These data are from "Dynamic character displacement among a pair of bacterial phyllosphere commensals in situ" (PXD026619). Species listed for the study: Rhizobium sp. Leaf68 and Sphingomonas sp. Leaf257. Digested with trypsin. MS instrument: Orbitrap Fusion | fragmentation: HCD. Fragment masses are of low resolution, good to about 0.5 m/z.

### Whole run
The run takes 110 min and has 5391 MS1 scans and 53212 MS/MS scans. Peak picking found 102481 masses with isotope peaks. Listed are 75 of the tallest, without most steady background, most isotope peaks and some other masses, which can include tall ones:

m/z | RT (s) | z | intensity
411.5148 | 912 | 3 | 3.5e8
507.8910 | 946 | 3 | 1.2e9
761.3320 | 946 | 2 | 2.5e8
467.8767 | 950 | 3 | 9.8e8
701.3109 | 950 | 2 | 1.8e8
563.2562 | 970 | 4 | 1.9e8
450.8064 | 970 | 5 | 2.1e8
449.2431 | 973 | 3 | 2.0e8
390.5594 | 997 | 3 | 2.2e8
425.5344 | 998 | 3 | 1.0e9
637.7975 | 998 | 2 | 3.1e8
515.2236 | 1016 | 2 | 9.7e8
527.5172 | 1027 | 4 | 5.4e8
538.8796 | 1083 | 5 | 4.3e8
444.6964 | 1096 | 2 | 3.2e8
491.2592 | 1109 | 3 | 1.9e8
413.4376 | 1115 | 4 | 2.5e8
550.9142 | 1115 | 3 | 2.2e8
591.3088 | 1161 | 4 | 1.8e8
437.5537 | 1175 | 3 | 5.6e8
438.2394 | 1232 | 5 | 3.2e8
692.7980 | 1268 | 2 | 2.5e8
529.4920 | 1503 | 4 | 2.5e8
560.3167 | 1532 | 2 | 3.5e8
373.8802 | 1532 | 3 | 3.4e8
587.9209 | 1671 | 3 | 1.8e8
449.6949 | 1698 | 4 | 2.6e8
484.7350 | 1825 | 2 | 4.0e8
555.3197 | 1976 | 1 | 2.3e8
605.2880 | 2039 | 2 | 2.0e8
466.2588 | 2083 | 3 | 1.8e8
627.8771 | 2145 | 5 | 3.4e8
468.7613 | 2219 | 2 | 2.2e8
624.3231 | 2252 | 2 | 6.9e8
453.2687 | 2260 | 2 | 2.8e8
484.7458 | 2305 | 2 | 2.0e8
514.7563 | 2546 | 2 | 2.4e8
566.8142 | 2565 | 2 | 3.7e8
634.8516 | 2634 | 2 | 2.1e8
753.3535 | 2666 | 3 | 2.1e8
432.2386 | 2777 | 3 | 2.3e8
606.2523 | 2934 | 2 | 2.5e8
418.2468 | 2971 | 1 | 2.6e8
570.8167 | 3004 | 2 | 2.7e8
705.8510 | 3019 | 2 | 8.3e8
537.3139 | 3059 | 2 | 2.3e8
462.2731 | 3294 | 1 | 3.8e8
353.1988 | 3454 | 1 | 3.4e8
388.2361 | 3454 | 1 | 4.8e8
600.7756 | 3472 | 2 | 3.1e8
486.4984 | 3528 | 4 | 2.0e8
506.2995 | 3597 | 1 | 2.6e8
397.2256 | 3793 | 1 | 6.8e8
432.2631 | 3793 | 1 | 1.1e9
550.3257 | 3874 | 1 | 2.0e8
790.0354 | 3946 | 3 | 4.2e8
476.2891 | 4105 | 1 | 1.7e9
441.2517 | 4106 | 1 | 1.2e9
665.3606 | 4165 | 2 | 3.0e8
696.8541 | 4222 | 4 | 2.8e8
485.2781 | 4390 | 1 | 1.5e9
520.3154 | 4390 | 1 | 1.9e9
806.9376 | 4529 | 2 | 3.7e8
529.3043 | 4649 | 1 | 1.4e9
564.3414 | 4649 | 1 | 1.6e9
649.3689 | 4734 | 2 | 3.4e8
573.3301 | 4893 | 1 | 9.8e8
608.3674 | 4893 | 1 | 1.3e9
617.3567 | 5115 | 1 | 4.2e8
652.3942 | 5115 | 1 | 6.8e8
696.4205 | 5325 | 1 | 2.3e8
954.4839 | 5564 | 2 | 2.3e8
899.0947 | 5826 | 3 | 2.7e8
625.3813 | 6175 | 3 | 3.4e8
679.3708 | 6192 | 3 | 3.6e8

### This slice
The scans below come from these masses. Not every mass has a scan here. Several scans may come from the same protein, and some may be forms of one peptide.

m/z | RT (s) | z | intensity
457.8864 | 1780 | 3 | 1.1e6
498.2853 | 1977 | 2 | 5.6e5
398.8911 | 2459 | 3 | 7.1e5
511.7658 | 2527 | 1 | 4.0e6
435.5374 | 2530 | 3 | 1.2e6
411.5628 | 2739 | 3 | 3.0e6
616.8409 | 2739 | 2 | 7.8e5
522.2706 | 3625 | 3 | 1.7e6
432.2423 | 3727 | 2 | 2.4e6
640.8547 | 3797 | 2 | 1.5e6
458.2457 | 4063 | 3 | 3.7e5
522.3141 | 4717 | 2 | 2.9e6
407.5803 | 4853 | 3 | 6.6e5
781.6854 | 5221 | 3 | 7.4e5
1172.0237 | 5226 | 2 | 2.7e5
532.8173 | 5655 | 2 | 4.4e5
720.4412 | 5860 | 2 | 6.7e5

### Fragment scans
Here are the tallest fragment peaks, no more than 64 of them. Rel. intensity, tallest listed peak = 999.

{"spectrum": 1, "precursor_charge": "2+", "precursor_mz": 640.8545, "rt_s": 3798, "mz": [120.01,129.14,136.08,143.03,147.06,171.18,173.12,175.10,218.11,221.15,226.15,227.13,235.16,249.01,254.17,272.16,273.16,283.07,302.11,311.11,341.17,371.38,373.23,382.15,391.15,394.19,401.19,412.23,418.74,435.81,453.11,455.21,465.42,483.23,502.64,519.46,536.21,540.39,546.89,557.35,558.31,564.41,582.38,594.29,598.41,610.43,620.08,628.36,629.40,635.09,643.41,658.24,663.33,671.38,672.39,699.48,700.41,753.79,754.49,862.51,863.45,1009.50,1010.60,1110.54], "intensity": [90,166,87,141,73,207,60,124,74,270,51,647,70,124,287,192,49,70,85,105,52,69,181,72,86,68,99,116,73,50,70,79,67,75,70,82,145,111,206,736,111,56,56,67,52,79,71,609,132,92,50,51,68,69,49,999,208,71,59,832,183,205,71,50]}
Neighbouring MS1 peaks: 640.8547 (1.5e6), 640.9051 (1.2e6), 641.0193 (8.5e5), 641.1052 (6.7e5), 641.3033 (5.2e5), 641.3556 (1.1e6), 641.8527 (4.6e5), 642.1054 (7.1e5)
Top hit: GITFGAIADLFR (confidence 0.75)
Protein: Uncharacterized protein (HB770_04140, A0A7G6RHV4, Rhizobium leguminosarum), if the peptide is right
Interpreted peaks: 175.10 (y1) | 862.51 (y8) | 1009.50 (y9) | 1110.54 (y10) | 171.18 (b2) | 272.16 (b3) | 546.89 (y10-H2O^2) | 254.17 (b3-H2O) | 401.19 (b4-H2O) | 143.03 (a2) | 391.15 (a4) | 120.01 (imm. F) | 863.45 (y8 isotope) | 1010.60 (y9 isotope)

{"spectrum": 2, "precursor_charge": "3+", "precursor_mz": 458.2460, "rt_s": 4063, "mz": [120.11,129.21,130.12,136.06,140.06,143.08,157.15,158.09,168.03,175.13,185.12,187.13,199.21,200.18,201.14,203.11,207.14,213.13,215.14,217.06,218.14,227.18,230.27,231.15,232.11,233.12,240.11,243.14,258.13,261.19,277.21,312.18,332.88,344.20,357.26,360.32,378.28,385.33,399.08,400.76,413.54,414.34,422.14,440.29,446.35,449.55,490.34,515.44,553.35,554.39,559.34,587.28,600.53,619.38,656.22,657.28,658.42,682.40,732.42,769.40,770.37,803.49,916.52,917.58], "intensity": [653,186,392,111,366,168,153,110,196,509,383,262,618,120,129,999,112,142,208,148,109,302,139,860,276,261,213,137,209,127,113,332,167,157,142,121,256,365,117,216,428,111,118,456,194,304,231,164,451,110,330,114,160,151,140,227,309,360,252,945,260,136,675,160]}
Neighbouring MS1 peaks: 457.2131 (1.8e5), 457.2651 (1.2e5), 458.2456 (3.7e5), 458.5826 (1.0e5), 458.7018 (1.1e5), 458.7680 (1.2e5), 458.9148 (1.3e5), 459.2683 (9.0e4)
Top hit: TELLFSELQHR (confidence 0.99)
Protein: histidine kinase (HKX05_03460, A0A7Y7QY15, Sphingomonas sanguinis)
Interpreted peaks: 175.13 (y1) | 312.18 (y2) | 440.29 (y3) | 553.35 (y4) | 277.21 (y4^2) | 682.40 (y5) | 769.40 (y6) | 385.33 (y6^2) | 916.52 (y7) | 515.44 (y8^2) | 231.15 (b2) | 344.20 (b3) | 213.13 (b2-H2O) | 203.11 (a2) | 120.11 (imm. F) | 554.39 (y4 isotope) | 770.37 (y6 isotope) | 917.58 (y7 isotope)

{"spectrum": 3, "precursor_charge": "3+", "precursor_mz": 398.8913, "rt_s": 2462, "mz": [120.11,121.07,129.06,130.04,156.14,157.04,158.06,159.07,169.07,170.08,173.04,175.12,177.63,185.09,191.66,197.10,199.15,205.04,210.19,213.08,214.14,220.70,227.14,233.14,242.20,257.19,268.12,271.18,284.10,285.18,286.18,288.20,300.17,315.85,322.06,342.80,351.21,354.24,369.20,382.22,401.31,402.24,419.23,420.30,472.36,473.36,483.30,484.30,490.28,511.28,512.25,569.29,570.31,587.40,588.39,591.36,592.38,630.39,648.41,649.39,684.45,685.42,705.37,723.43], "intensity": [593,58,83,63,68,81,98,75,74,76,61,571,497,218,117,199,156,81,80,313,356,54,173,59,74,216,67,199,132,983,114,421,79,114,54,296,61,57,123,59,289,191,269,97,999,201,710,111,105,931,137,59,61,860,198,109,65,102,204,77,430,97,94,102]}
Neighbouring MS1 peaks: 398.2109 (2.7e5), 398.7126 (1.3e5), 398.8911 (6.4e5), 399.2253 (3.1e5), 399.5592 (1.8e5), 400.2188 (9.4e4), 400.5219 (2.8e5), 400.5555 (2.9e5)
Top hit: GRAPEPDALLR (confidence 0.99)
Protein: oligopeptidase A (N4G62_13155, A0ABU5LSR6, Sphingomonas sanguinis)
Interpreted peaks: 175.12 (y1) | 288.20 (y2) | 401.31 (y3) | 472.36 (y4) | 587.40 (y5) | 684.45 (y6) | 342.80 (y6^2) | 214.14 (b2) | 285.18 (b3) | 382.22 (b4) | 191.66 (b4^2) | 511.28 (b5) | 723.43 (b7) | 271.18 (y2-NH3) | 570.31 (y5-NH3) | 197.10 (b2-NH3) | 268.12 (b3-NH3) | 705.37 (b7-H2O) | 257.19 (a3) | 473.36 (y4 isotope) | 512.25 (b5 isotope) | 588.39 (y5 isotope) | 685.42 (y6 isotope)

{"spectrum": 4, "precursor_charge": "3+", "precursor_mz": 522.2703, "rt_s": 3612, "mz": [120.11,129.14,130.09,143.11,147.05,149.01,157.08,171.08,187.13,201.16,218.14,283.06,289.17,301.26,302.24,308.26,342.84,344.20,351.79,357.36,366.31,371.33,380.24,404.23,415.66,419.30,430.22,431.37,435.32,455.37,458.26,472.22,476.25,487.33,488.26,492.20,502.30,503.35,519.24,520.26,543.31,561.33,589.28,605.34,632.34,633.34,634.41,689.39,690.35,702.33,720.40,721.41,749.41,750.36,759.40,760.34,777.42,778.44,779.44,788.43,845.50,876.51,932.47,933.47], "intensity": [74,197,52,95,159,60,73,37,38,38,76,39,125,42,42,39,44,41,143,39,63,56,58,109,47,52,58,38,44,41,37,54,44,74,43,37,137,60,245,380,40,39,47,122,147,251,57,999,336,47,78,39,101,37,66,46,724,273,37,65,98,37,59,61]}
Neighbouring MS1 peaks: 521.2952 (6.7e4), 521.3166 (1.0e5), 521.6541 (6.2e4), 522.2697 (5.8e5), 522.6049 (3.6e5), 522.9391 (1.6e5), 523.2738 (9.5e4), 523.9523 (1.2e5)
Top hit: RDFTLSGVGLDDAAK (confidence 0.99)
Protein: oligopeptidase A (N4G62_13155, A0ABU5LSR6, Sphingomonas sanguinis)
Interpreted peaks: 147.05 (y1) | 218.14 (y2) | 289.17 (y3) | 404.23 (y4) | 519.24 (y5) | 632.34 (y6) | 689.39 (y7) | 788.43 (y8) | 845.50 (y9) | 932.47 (y10) | 419.30 (b3) | 520.26 (b4) | 633.34 (b5) | 720.40 (b6) | 777.42 (b7) | 876.51 (b8) | 933.47 (b9) | 502.30 (b4-H2O) | 702.33 (b6-H2O) | 351.79 (b6-H2O^2) | 759.40 (b7-H2O) | 605.34 (a5) | 749.41 (a7) | 129.14 (a1 or y1-H2O) | 120.11 (imm. F) | 503.35 (b4-H2O isotope) | 634.41 (b5 isotope) | 690.35 (y7 isotope) | 721.41 (b6 isotope) | 778.44 (b7 isotope)

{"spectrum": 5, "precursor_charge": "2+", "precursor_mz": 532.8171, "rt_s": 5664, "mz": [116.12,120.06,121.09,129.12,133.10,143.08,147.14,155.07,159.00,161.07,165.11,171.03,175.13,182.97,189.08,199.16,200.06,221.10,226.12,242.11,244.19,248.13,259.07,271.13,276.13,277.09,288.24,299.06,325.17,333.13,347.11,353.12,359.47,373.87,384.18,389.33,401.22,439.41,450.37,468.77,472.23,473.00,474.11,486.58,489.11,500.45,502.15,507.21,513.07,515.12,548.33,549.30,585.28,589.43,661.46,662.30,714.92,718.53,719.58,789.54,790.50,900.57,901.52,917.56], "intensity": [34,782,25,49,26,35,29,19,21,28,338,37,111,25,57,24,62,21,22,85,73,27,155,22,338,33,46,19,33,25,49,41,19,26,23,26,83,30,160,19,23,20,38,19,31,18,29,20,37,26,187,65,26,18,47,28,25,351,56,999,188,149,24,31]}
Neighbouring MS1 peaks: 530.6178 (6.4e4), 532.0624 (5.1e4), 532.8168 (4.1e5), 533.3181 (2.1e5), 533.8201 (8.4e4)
Top hit: FQAGLFLLR (confidence 0.99)
Protein: oligopeptidase A (N4G62_13155, A0ABU5LSR6, Sphingomonas sanguinis)
Interpreted peaks: 175.13 (y1) | 288.24 (y2) | 401.22 (y3) | 548.33 (y4) | 661.46 (y5) | 718.53 (y6) | 789.54 (y7) | 917.56 (y8) | 276.13 (b2) | 347.11 (b3) | 271.13 (y2-NH3) | 384.18 (y3-NH3) | 900.57 (y8-NH3) | 259.07 (b2-NH3) | 248.13 (a2) | 549.30 (y4 isotope) | 719.58 (y6 isotope) | 790.50 (y7 isotope) | 901.52 (y8-NH3 isotope)

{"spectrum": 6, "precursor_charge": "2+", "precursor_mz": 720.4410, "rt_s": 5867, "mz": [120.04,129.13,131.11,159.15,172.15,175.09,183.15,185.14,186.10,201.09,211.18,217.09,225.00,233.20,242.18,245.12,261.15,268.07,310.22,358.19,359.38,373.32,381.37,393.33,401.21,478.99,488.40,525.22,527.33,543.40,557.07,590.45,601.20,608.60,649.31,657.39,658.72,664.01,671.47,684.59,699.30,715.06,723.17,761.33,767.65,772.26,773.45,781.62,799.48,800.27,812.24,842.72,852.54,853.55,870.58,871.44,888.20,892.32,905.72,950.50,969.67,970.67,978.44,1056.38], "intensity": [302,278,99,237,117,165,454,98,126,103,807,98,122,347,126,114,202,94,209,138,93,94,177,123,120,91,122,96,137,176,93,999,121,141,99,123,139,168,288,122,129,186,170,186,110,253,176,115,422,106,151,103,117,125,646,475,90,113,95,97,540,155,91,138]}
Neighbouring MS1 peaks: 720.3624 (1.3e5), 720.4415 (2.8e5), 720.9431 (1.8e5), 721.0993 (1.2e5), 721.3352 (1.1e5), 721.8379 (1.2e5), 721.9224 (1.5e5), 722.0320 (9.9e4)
Top hit: LFPLVAQQAALLR (confidence 0.99)
Protein: Beta-hexosaminidase bacterial type N-terminal domain-containing protein (N4G62_12570, A0ABU5LSI2, Sphingomonas sanguinis)
Interpreted peaks: 175.09 (y1) | 401.21 (y3) | 543.40 (y5) | 671.47 (y6) | 799.48 (y7) | 870.58 (y8) | 969.67 (y9) | 590.45 (y11^2) | 664.01 (y12^2) | 261.15 (b2) | 358.19 (b3) | 853.55 (y8-NH3) | 950.50 (b9-H2O) | 233.20 (a2) | 120.04 (imm. F) | 970.67 (y9 isotope)

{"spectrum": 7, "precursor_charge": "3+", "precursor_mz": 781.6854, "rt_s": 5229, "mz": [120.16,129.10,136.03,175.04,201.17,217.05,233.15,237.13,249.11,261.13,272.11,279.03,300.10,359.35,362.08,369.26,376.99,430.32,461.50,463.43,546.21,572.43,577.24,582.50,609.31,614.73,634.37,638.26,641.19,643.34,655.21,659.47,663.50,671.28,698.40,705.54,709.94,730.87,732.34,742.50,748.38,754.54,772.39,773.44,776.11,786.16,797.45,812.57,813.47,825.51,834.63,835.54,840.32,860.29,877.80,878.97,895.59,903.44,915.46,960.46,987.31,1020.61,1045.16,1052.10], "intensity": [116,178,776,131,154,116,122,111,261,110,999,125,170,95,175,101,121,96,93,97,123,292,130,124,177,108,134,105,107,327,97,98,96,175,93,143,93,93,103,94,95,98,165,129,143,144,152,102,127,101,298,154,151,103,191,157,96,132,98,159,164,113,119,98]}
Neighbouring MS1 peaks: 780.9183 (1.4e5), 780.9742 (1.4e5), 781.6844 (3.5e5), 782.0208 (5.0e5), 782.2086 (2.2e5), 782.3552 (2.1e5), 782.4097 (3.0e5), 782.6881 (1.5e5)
Top hit: AAYAEAQAMLAEYGMEAGQDPR (confidence 0.99)
Protein: oligopeptidase A (N4G62_13155, A0ABU5LSR6, Sphingomonas sanguinis)
Interpreted peaks: 175.04 (y1) | 272.11 (y2) | 572.43 (y5) | 643.34 (y6) | 772.39 (y7) | 903.44 (y8) | 960.46 (y9) | 577.24 (b6) | 705.54 (b7) | 1020.61 (b10) | 546.21 (b11^2) | 369.26 (y3-H2O) | 136.03 (imm. Y)

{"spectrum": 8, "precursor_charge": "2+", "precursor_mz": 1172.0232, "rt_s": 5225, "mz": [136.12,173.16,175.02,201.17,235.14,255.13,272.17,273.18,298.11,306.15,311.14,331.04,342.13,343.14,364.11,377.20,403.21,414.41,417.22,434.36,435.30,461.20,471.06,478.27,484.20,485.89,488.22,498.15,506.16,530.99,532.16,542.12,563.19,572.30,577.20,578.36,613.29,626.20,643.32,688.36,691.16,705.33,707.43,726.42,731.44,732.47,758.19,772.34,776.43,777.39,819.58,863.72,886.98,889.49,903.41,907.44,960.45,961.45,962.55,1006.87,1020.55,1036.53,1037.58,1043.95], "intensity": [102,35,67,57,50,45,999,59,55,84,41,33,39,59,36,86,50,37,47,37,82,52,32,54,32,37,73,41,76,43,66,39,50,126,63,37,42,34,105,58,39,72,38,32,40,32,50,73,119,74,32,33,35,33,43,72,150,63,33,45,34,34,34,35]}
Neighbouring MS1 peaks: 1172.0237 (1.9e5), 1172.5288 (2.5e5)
Same neutral mass as scan 7, in a different charge state and at about the same time. Recurring here: that scan's b7, b10, y2, y5, y6, y7, y8 and y9.
Top hit: AAYAEAQAMLAEYGMEAGQDPR (confidence 0.99)
Protein: oligopeptidase A (N4G62_13155, A0ABU5LSR6, Sphingomonas sanguinis)
Interpreted peaks: 272.17 (y2) | 572.30 (y5) | 643.32 (y6) | 772.34 (y7) | 903.41 (y8) | 960.45 (y9) | 306.15 (b3) | 377.20 (b4) | 506.16 (b5) | 577.20 (b6) | 705.33 (b7) | 776.43 (b8) | 907.44 (b9) | 1020.55 (b10) | 255.13 (y2-NH3) | 488.22 (b5-H2O) | 688.36 (b7-NH3) | 889.49 (b9-H2O) | 478.27 (a5) | 136.12 (imm. Y) | 777.39 (b8 isotope) | 961.45 (y9 isotope)

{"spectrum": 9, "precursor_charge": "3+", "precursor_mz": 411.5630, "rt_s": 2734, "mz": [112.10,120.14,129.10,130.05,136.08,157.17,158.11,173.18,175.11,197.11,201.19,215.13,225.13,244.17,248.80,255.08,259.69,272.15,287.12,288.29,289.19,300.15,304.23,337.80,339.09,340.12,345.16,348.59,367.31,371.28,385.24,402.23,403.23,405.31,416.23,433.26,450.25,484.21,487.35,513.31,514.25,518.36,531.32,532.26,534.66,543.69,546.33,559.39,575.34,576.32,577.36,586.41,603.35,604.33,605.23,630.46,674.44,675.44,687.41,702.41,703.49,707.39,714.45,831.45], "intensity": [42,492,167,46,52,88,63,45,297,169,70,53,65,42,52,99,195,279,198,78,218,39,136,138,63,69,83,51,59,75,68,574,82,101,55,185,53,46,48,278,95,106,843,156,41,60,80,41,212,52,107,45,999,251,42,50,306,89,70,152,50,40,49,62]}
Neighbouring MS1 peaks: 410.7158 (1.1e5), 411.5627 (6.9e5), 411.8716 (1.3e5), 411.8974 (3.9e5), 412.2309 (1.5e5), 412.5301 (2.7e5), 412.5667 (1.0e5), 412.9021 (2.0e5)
Top hit: FREIGVELNR (confidence 0.99)
Protein: oligopeptidase A (N4G62_13155, A0ABU5LSR6, Sphingomonas sanguinis)
Interpreted peaks: 175.11 (y1) | 289.19 (y2) | 402.23 (y3) | 531.32 (y4) | 630.46 (y5) | 687.41 (y6) | 304.23 (b2) | 433.26 (b3) | 546.33 (b4) | 603.35 (b5) | 702.41 (b6) | 831.45 (b7) | 157.17 (y1-H2O) | 272.15 (y2-NH3) | 385.24 (y3-NH3) | 513.31 (y4-H2O) | 287.12 (b2-NH3) | 405.31 (a3) | 518.36 (a4) | 120.14 (imm. F) | 403.23 (y3 isotope) | 532.26 (y4 isotope) | 604.33 (b5 isotope) | 703.49 (b6 isotope)

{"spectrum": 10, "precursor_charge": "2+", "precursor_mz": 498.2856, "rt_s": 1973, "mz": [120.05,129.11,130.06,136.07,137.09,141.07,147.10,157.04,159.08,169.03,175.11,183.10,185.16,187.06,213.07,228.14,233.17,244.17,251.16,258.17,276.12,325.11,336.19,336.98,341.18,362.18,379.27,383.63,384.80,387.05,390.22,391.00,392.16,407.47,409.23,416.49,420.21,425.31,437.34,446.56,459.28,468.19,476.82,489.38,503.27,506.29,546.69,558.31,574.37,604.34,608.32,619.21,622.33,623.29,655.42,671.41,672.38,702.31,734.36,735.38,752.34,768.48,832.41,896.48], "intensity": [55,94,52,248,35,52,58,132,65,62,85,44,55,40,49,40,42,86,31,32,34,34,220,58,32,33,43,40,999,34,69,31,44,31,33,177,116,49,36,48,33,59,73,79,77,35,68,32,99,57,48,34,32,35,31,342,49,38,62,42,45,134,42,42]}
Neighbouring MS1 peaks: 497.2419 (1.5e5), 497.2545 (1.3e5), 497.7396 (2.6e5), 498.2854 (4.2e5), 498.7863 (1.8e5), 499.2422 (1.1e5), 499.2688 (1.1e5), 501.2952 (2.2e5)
Top hit: VGAPPALSGAR (confidence 0.99)
Protein: PepSY domain-containing protein (N4G62_11155, A0ABU5LRM9, Sphingomonas sanguinis)
Interpreted peaks: 175.11 (y1) | 390.22 (y4) | 503.27 (y5) | 574.37 (y6) | 671.41 (y7) | 336.19 (y7^2) | 768.48 (y8) | 384.80 (y8^2) | 420.21 (y9^2) | 896.48 (y10) | 157.04 (b2) | 325.11 (b4) | 129.11 (a2) | 672.38 (y7 isotope)

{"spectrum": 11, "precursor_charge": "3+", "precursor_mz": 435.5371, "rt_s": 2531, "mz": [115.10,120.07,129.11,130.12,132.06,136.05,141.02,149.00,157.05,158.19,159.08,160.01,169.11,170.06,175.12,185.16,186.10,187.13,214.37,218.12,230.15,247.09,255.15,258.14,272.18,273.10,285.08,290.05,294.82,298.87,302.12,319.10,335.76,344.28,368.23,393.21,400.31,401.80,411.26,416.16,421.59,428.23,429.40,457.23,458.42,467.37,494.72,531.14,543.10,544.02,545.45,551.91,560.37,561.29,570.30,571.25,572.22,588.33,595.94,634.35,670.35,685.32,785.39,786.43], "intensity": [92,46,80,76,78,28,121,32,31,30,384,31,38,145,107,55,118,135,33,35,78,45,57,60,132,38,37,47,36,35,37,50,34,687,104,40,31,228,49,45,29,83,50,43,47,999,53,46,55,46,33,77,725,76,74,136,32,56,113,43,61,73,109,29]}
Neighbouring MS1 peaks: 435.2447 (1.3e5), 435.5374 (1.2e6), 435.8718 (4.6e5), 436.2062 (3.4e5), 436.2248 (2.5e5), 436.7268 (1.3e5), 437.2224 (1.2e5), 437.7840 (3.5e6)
Top hit: GGAWMDVC[Carbamidomethyl]RPR (confidence 0.99)
Protein: oligopeptidase A (N4G62_13155, A0ABU5LSR6, Sphingomonas sanguinis)
Interpreted peaks: 175.12 (y1) | 272.18 (y2) | 428.23 (y3) | 588.33 (y4) | 344.28 (y5^2) | 401.80 (y6^2) | 467.37 (y7^2) | 560.37 (y8^2) | 595.94 (y9^2) | 115.10 (b2) | 186.10 (b3) | 255.15 (y2-NH3) | 570.30 (y4-H2O) | 571.25 (y4-NH3) | 785.39 (y6-NH3) | 159.08 (imm. W) | 572.22 (y4-NH3 isotope) | 786.43 (y6-NH3 isotope)

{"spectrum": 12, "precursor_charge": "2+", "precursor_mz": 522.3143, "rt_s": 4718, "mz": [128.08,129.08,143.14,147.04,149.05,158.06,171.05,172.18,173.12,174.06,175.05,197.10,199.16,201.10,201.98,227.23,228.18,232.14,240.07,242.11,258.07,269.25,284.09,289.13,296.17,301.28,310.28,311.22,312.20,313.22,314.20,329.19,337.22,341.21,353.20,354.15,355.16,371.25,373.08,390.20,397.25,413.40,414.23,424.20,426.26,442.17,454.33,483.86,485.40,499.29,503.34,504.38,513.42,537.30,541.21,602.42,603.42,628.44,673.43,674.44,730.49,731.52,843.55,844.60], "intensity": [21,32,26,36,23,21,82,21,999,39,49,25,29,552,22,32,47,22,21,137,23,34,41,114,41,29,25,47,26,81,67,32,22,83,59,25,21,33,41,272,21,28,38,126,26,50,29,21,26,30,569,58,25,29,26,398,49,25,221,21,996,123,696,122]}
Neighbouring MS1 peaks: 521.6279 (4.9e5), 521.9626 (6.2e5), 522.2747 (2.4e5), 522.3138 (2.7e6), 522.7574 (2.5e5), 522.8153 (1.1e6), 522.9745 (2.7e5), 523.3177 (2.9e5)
Top hit: SILGAVLTGGR (confidence 0.99)
Protein: Molybdenum cofactor guanylyltransferase (N4G62_17890, A0ABU5LVE0, Sphingomonas sanguinis)
Interpreted peaks: 175.05 (y1) | 232.14 (y2) | 289.13 (y3) | 390.20 (y4) | 503.34 (y5) | 602.42 (y6) | 673.43 (y7) | 730.49 (y8) | 843.55 (y9) | 201.10 (b2) | 371.25 (b4) | 442.17 (b5) | 541.21 (b6) | 158.06 (y1-NH3) | 296.17 (b3-H2O) | 353.20 (b4-H2O) | 424.20 (b5-H2O) | 173.12 (a2) | 504.38 (y5 isotope) | 603.42 (y6 isotope) | 674.44 (y7 isotope) | 731.52 (y8 isotope) | 844.60 (y9 isotope)

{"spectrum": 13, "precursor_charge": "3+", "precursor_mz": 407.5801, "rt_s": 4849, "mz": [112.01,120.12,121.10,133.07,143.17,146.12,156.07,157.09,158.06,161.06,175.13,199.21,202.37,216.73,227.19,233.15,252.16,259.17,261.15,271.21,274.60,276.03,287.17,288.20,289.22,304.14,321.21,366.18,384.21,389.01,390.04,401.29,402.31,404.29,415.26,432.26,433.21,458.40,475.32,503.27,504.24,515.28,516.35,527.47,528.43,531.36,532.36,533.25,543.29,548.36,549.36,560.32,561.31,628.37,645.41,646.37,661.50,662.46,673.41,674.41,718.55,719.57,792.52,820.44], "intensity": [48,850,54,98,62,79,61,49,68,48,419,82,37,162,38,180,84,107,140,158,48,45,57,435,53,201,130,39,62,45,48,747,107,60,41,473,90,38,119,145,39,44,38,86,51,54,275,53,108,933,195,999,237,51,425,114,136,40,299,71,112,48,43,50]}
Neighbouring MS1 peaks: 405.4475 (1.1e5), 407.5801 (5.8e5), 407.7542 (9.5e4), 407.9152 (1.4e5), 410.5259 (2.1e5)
Relative to scan 5, this peptide measures about 156.10 Da heavier. Shared peaks include scan 5's y1, y2, y3, y4, y5 and y6. Moved by the same mass: scan 5's b2 to 432.26 (b3 here), b3 to 503.27 (b4 here).
Top hit: RFQAGLFLLR (confidence 0.99)
Protein: oligopeptidase A (N4G62_13155, A0ABU5LSR6, Sphingomonas sanguinis)
Interpreted peaks: 175.13 (y1) | 288.20 (y2) | 401.29 (y3) | 548.36 (y4) | 661.50 (y5) | 718.55 (y6) | 304.14 (b2) | 432.26 (b3) | 216.73 (b3^2) | 503.27 (b4) | 252.16 (b4^2) | 560.32 (b5) | 673.41 (b6) | 820.44 (b7) | 158.06 (y1-NH3) | 271.21 (y2-NH3) | 531.36 (y4-NH3) | 287.17 (b2-NH3) | 415.26 (b3-NH3) | 543.29 (b5-NH3) | 404.29 (a3) | 475.32 (a4) | 120.12 (imm. F) | 402.31 (y3 isotope) | 433.21 (b3 isotope) | 504.24 (b4 isotope) | 549.36 (y4 isotope) | 561.31 (b5 isotope) | 662.46 (y5 isotope) | 674.41 (b6 isotope) | 719.57 (y6 isotope)

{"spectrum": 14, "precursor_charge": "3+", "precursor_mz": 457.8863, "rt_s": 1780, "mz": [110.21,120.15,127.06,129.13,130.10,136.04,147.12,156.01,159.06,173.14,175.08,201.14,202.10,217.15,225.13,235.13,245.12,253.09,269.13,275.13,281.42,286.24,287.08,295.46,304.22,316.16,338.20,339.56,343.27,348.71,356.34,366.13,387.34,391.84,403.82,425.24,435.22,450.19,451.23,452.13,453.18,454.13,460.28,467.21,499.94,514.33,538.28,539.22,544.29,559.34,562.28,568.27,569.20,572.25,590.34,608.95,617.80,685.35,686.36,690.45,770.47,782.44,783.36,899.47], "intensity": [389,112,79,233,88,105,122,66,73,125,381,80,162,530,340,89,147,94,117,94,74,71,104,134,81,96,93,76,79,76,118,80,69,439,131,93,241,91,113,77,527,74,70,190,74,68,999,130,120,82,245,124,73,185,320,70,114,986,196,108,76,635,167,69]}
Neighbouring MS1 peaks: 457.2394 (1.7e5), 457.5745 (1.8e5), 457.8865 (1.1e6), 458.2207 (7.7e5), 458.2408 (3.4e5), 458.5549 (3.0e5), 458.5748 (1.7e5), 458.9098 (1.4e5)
Top hit: HSIDHPFAYER (confidence 0.99)
Protein: NAD-dependent epimerase/dehydratase family protein (N4G62_00370, A0ABU5LKM2, Sphingomonas sanguinis)
Interpreted peaks: 175.08 (y1) | 304.22 (y2) | 467.21 (y3) | 538.28 (y4) | 685.35 (y5) | 343.27 (y5^2) | 782.44 (y6) | 391.84 (y6^2) | 460.28 (y7^2) | 617.80 (y10^2) | 225.13 (b2) | 338.20 (b3) | 453.18 (b4) | 590.34 (b5) | 286.24 (y2-H2O) | 450.19 (y3-NH3) | 608.95 (y10-H2O^2) | 435.22 (b4-H2O) | 572.25 (b5-H2O) | 425.24 (a4) | 110.21 (imm. H) | 120.15 (imm. F) | 136.04 (imm. Y) | 454.13 (b4 isotope) | 539.22 (y4 isotope) | 686.36 (y5 isotope) | 783.36 (y6 isotope)

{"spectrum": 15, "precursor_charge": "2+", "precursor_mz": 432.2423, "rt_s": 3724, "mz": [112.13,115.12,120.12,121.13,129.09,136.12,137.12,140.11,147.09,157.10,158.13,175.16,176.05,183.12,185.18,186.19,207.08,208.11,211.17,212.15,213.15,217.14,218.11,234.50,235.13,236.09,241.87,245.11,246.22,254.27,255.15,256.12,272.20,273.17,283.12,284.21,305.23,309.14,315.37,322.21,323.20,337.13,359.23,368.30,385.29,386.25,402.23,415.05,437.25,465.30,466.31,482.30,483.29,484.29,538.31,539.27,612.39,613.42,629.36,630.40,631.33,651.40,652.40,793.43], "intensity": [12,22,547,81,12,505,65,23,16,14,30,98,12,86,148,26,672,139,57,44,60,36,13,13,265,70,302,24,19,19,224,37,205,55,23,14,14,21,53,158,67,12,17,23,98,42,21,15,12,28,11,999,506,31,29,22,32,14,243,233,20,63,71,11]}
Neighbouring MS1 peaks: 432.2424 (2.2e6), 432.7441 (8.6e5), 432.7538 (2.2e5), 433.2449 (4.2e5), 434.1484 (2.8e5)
Top hit: AYFPLPR (confidence 0.90)
Protein: oligopeptidase A (N4G62_13155, A0ABU5LSR6, Sphingomonas sanguinis)
Interpreted peaks: 175.16 (y1) | 272.20 (y2) | 385.29 (y3) | 482.30 (y4) | 241.87 (y4^2) | 629.36 (y5) | 315.37 (y5^2) | 235.13 (b2) | 158.13 (y1-NH3) | 255.15 (y2-NH3) | 368.30 (y3-NH3) | 465.30 (y4-NH3) | 612.39 (y5-NH3) | 217.14 (b2-H2O) | 207.08 (a2) | 120.12 (imm. F) | 136.12 (imm. Y) | 466.31 (y4-NH3 isotope) | 613.42 (y5-NH3 isotope)

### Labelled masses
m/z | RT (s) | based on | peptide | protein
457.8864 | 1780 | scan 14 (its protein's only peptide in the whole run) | HSIDHPFAYER | NAD-dependent epimerase/dehydratase family protein (A0ABU5LKM2) (rests on one peptide)
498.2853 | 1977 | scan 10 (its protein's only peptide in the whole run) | VGAPPALSGAR | PepSY domain-containing protein (A0ABU5LRM9) (rests on one peptide)
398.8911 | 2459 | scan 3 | GRAPEPDALLR | oligopeptidase A (A0ABU5LSR6)
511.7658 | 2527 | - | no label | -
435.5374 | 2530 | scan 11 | GGAWMDVC[Carbamidomethyl]RPR | oligopeptidase A (A0ABU5LSR6)
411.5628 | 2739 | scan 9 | FREIGVELNR | oligopeptidase A (A0ABU5LSR6)
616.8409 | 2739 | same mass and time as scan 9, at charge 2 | FREIGVELNR | oligopeptidase A (A0ABU5LSR6)
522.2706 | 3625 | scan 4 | RDFTLSGVGLDDAAK | oligopeptidase A (A0ABU5LSR6)
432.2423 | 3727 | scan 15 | AYFPLPR | oligopeptidase A (A0ABU5LSR6)
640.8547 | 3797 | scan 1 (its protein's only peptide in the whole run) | GITFGAIADLFR (uncertain) | Uncharacterized protein (A0A7G6RHV4), if the peptide is right (rests on one peptide)
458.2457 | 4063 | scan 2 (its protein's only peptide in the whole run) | TELLFSELQHR | histidine kinase (A0A7Y7QY15) (rests on one peptide)
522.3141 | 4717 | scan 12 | SILGAVLTGGR | Molybdenum cofactor guanylyltransferase (A0ABU5LVE0)
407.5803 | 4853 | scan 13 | RFQAGLFLLR | oligopeptidase A (A0ABU5LSR6)
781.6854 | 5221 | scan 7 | AAYAEAQAMLAEYGMEAGQDPR | oligopeptidase A (A0ABU5LSR6)
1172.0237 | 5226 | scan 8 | AAYAEAQAMLAEYGMEAGQDPR | oligopeptidase A (A0ABU5LSR6)
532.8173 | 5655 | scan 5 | FQAGLFLLR | oligopeptidase A (A0ABU5LSR6)
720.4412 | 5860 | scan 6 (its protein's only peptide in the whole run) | LFPLVAQQAALLR | Beta-hexosaminidase bacterial type N-terminal domain-containing protein (A0ABU5LSI2) (rests on one peptide)

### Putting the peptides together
- Scans 3, 4, 5, 7, 8, 9, 11, 13 and 15: 8 peptides of oligopeptidase A (N4G62_13155, A0ABU5LSR6, Sphingomonas sanguinis). These scans cover residues 84-105, 131-145, 148-157, 350-356, 414-424, 535-544 and 655-665 of its 671 residues.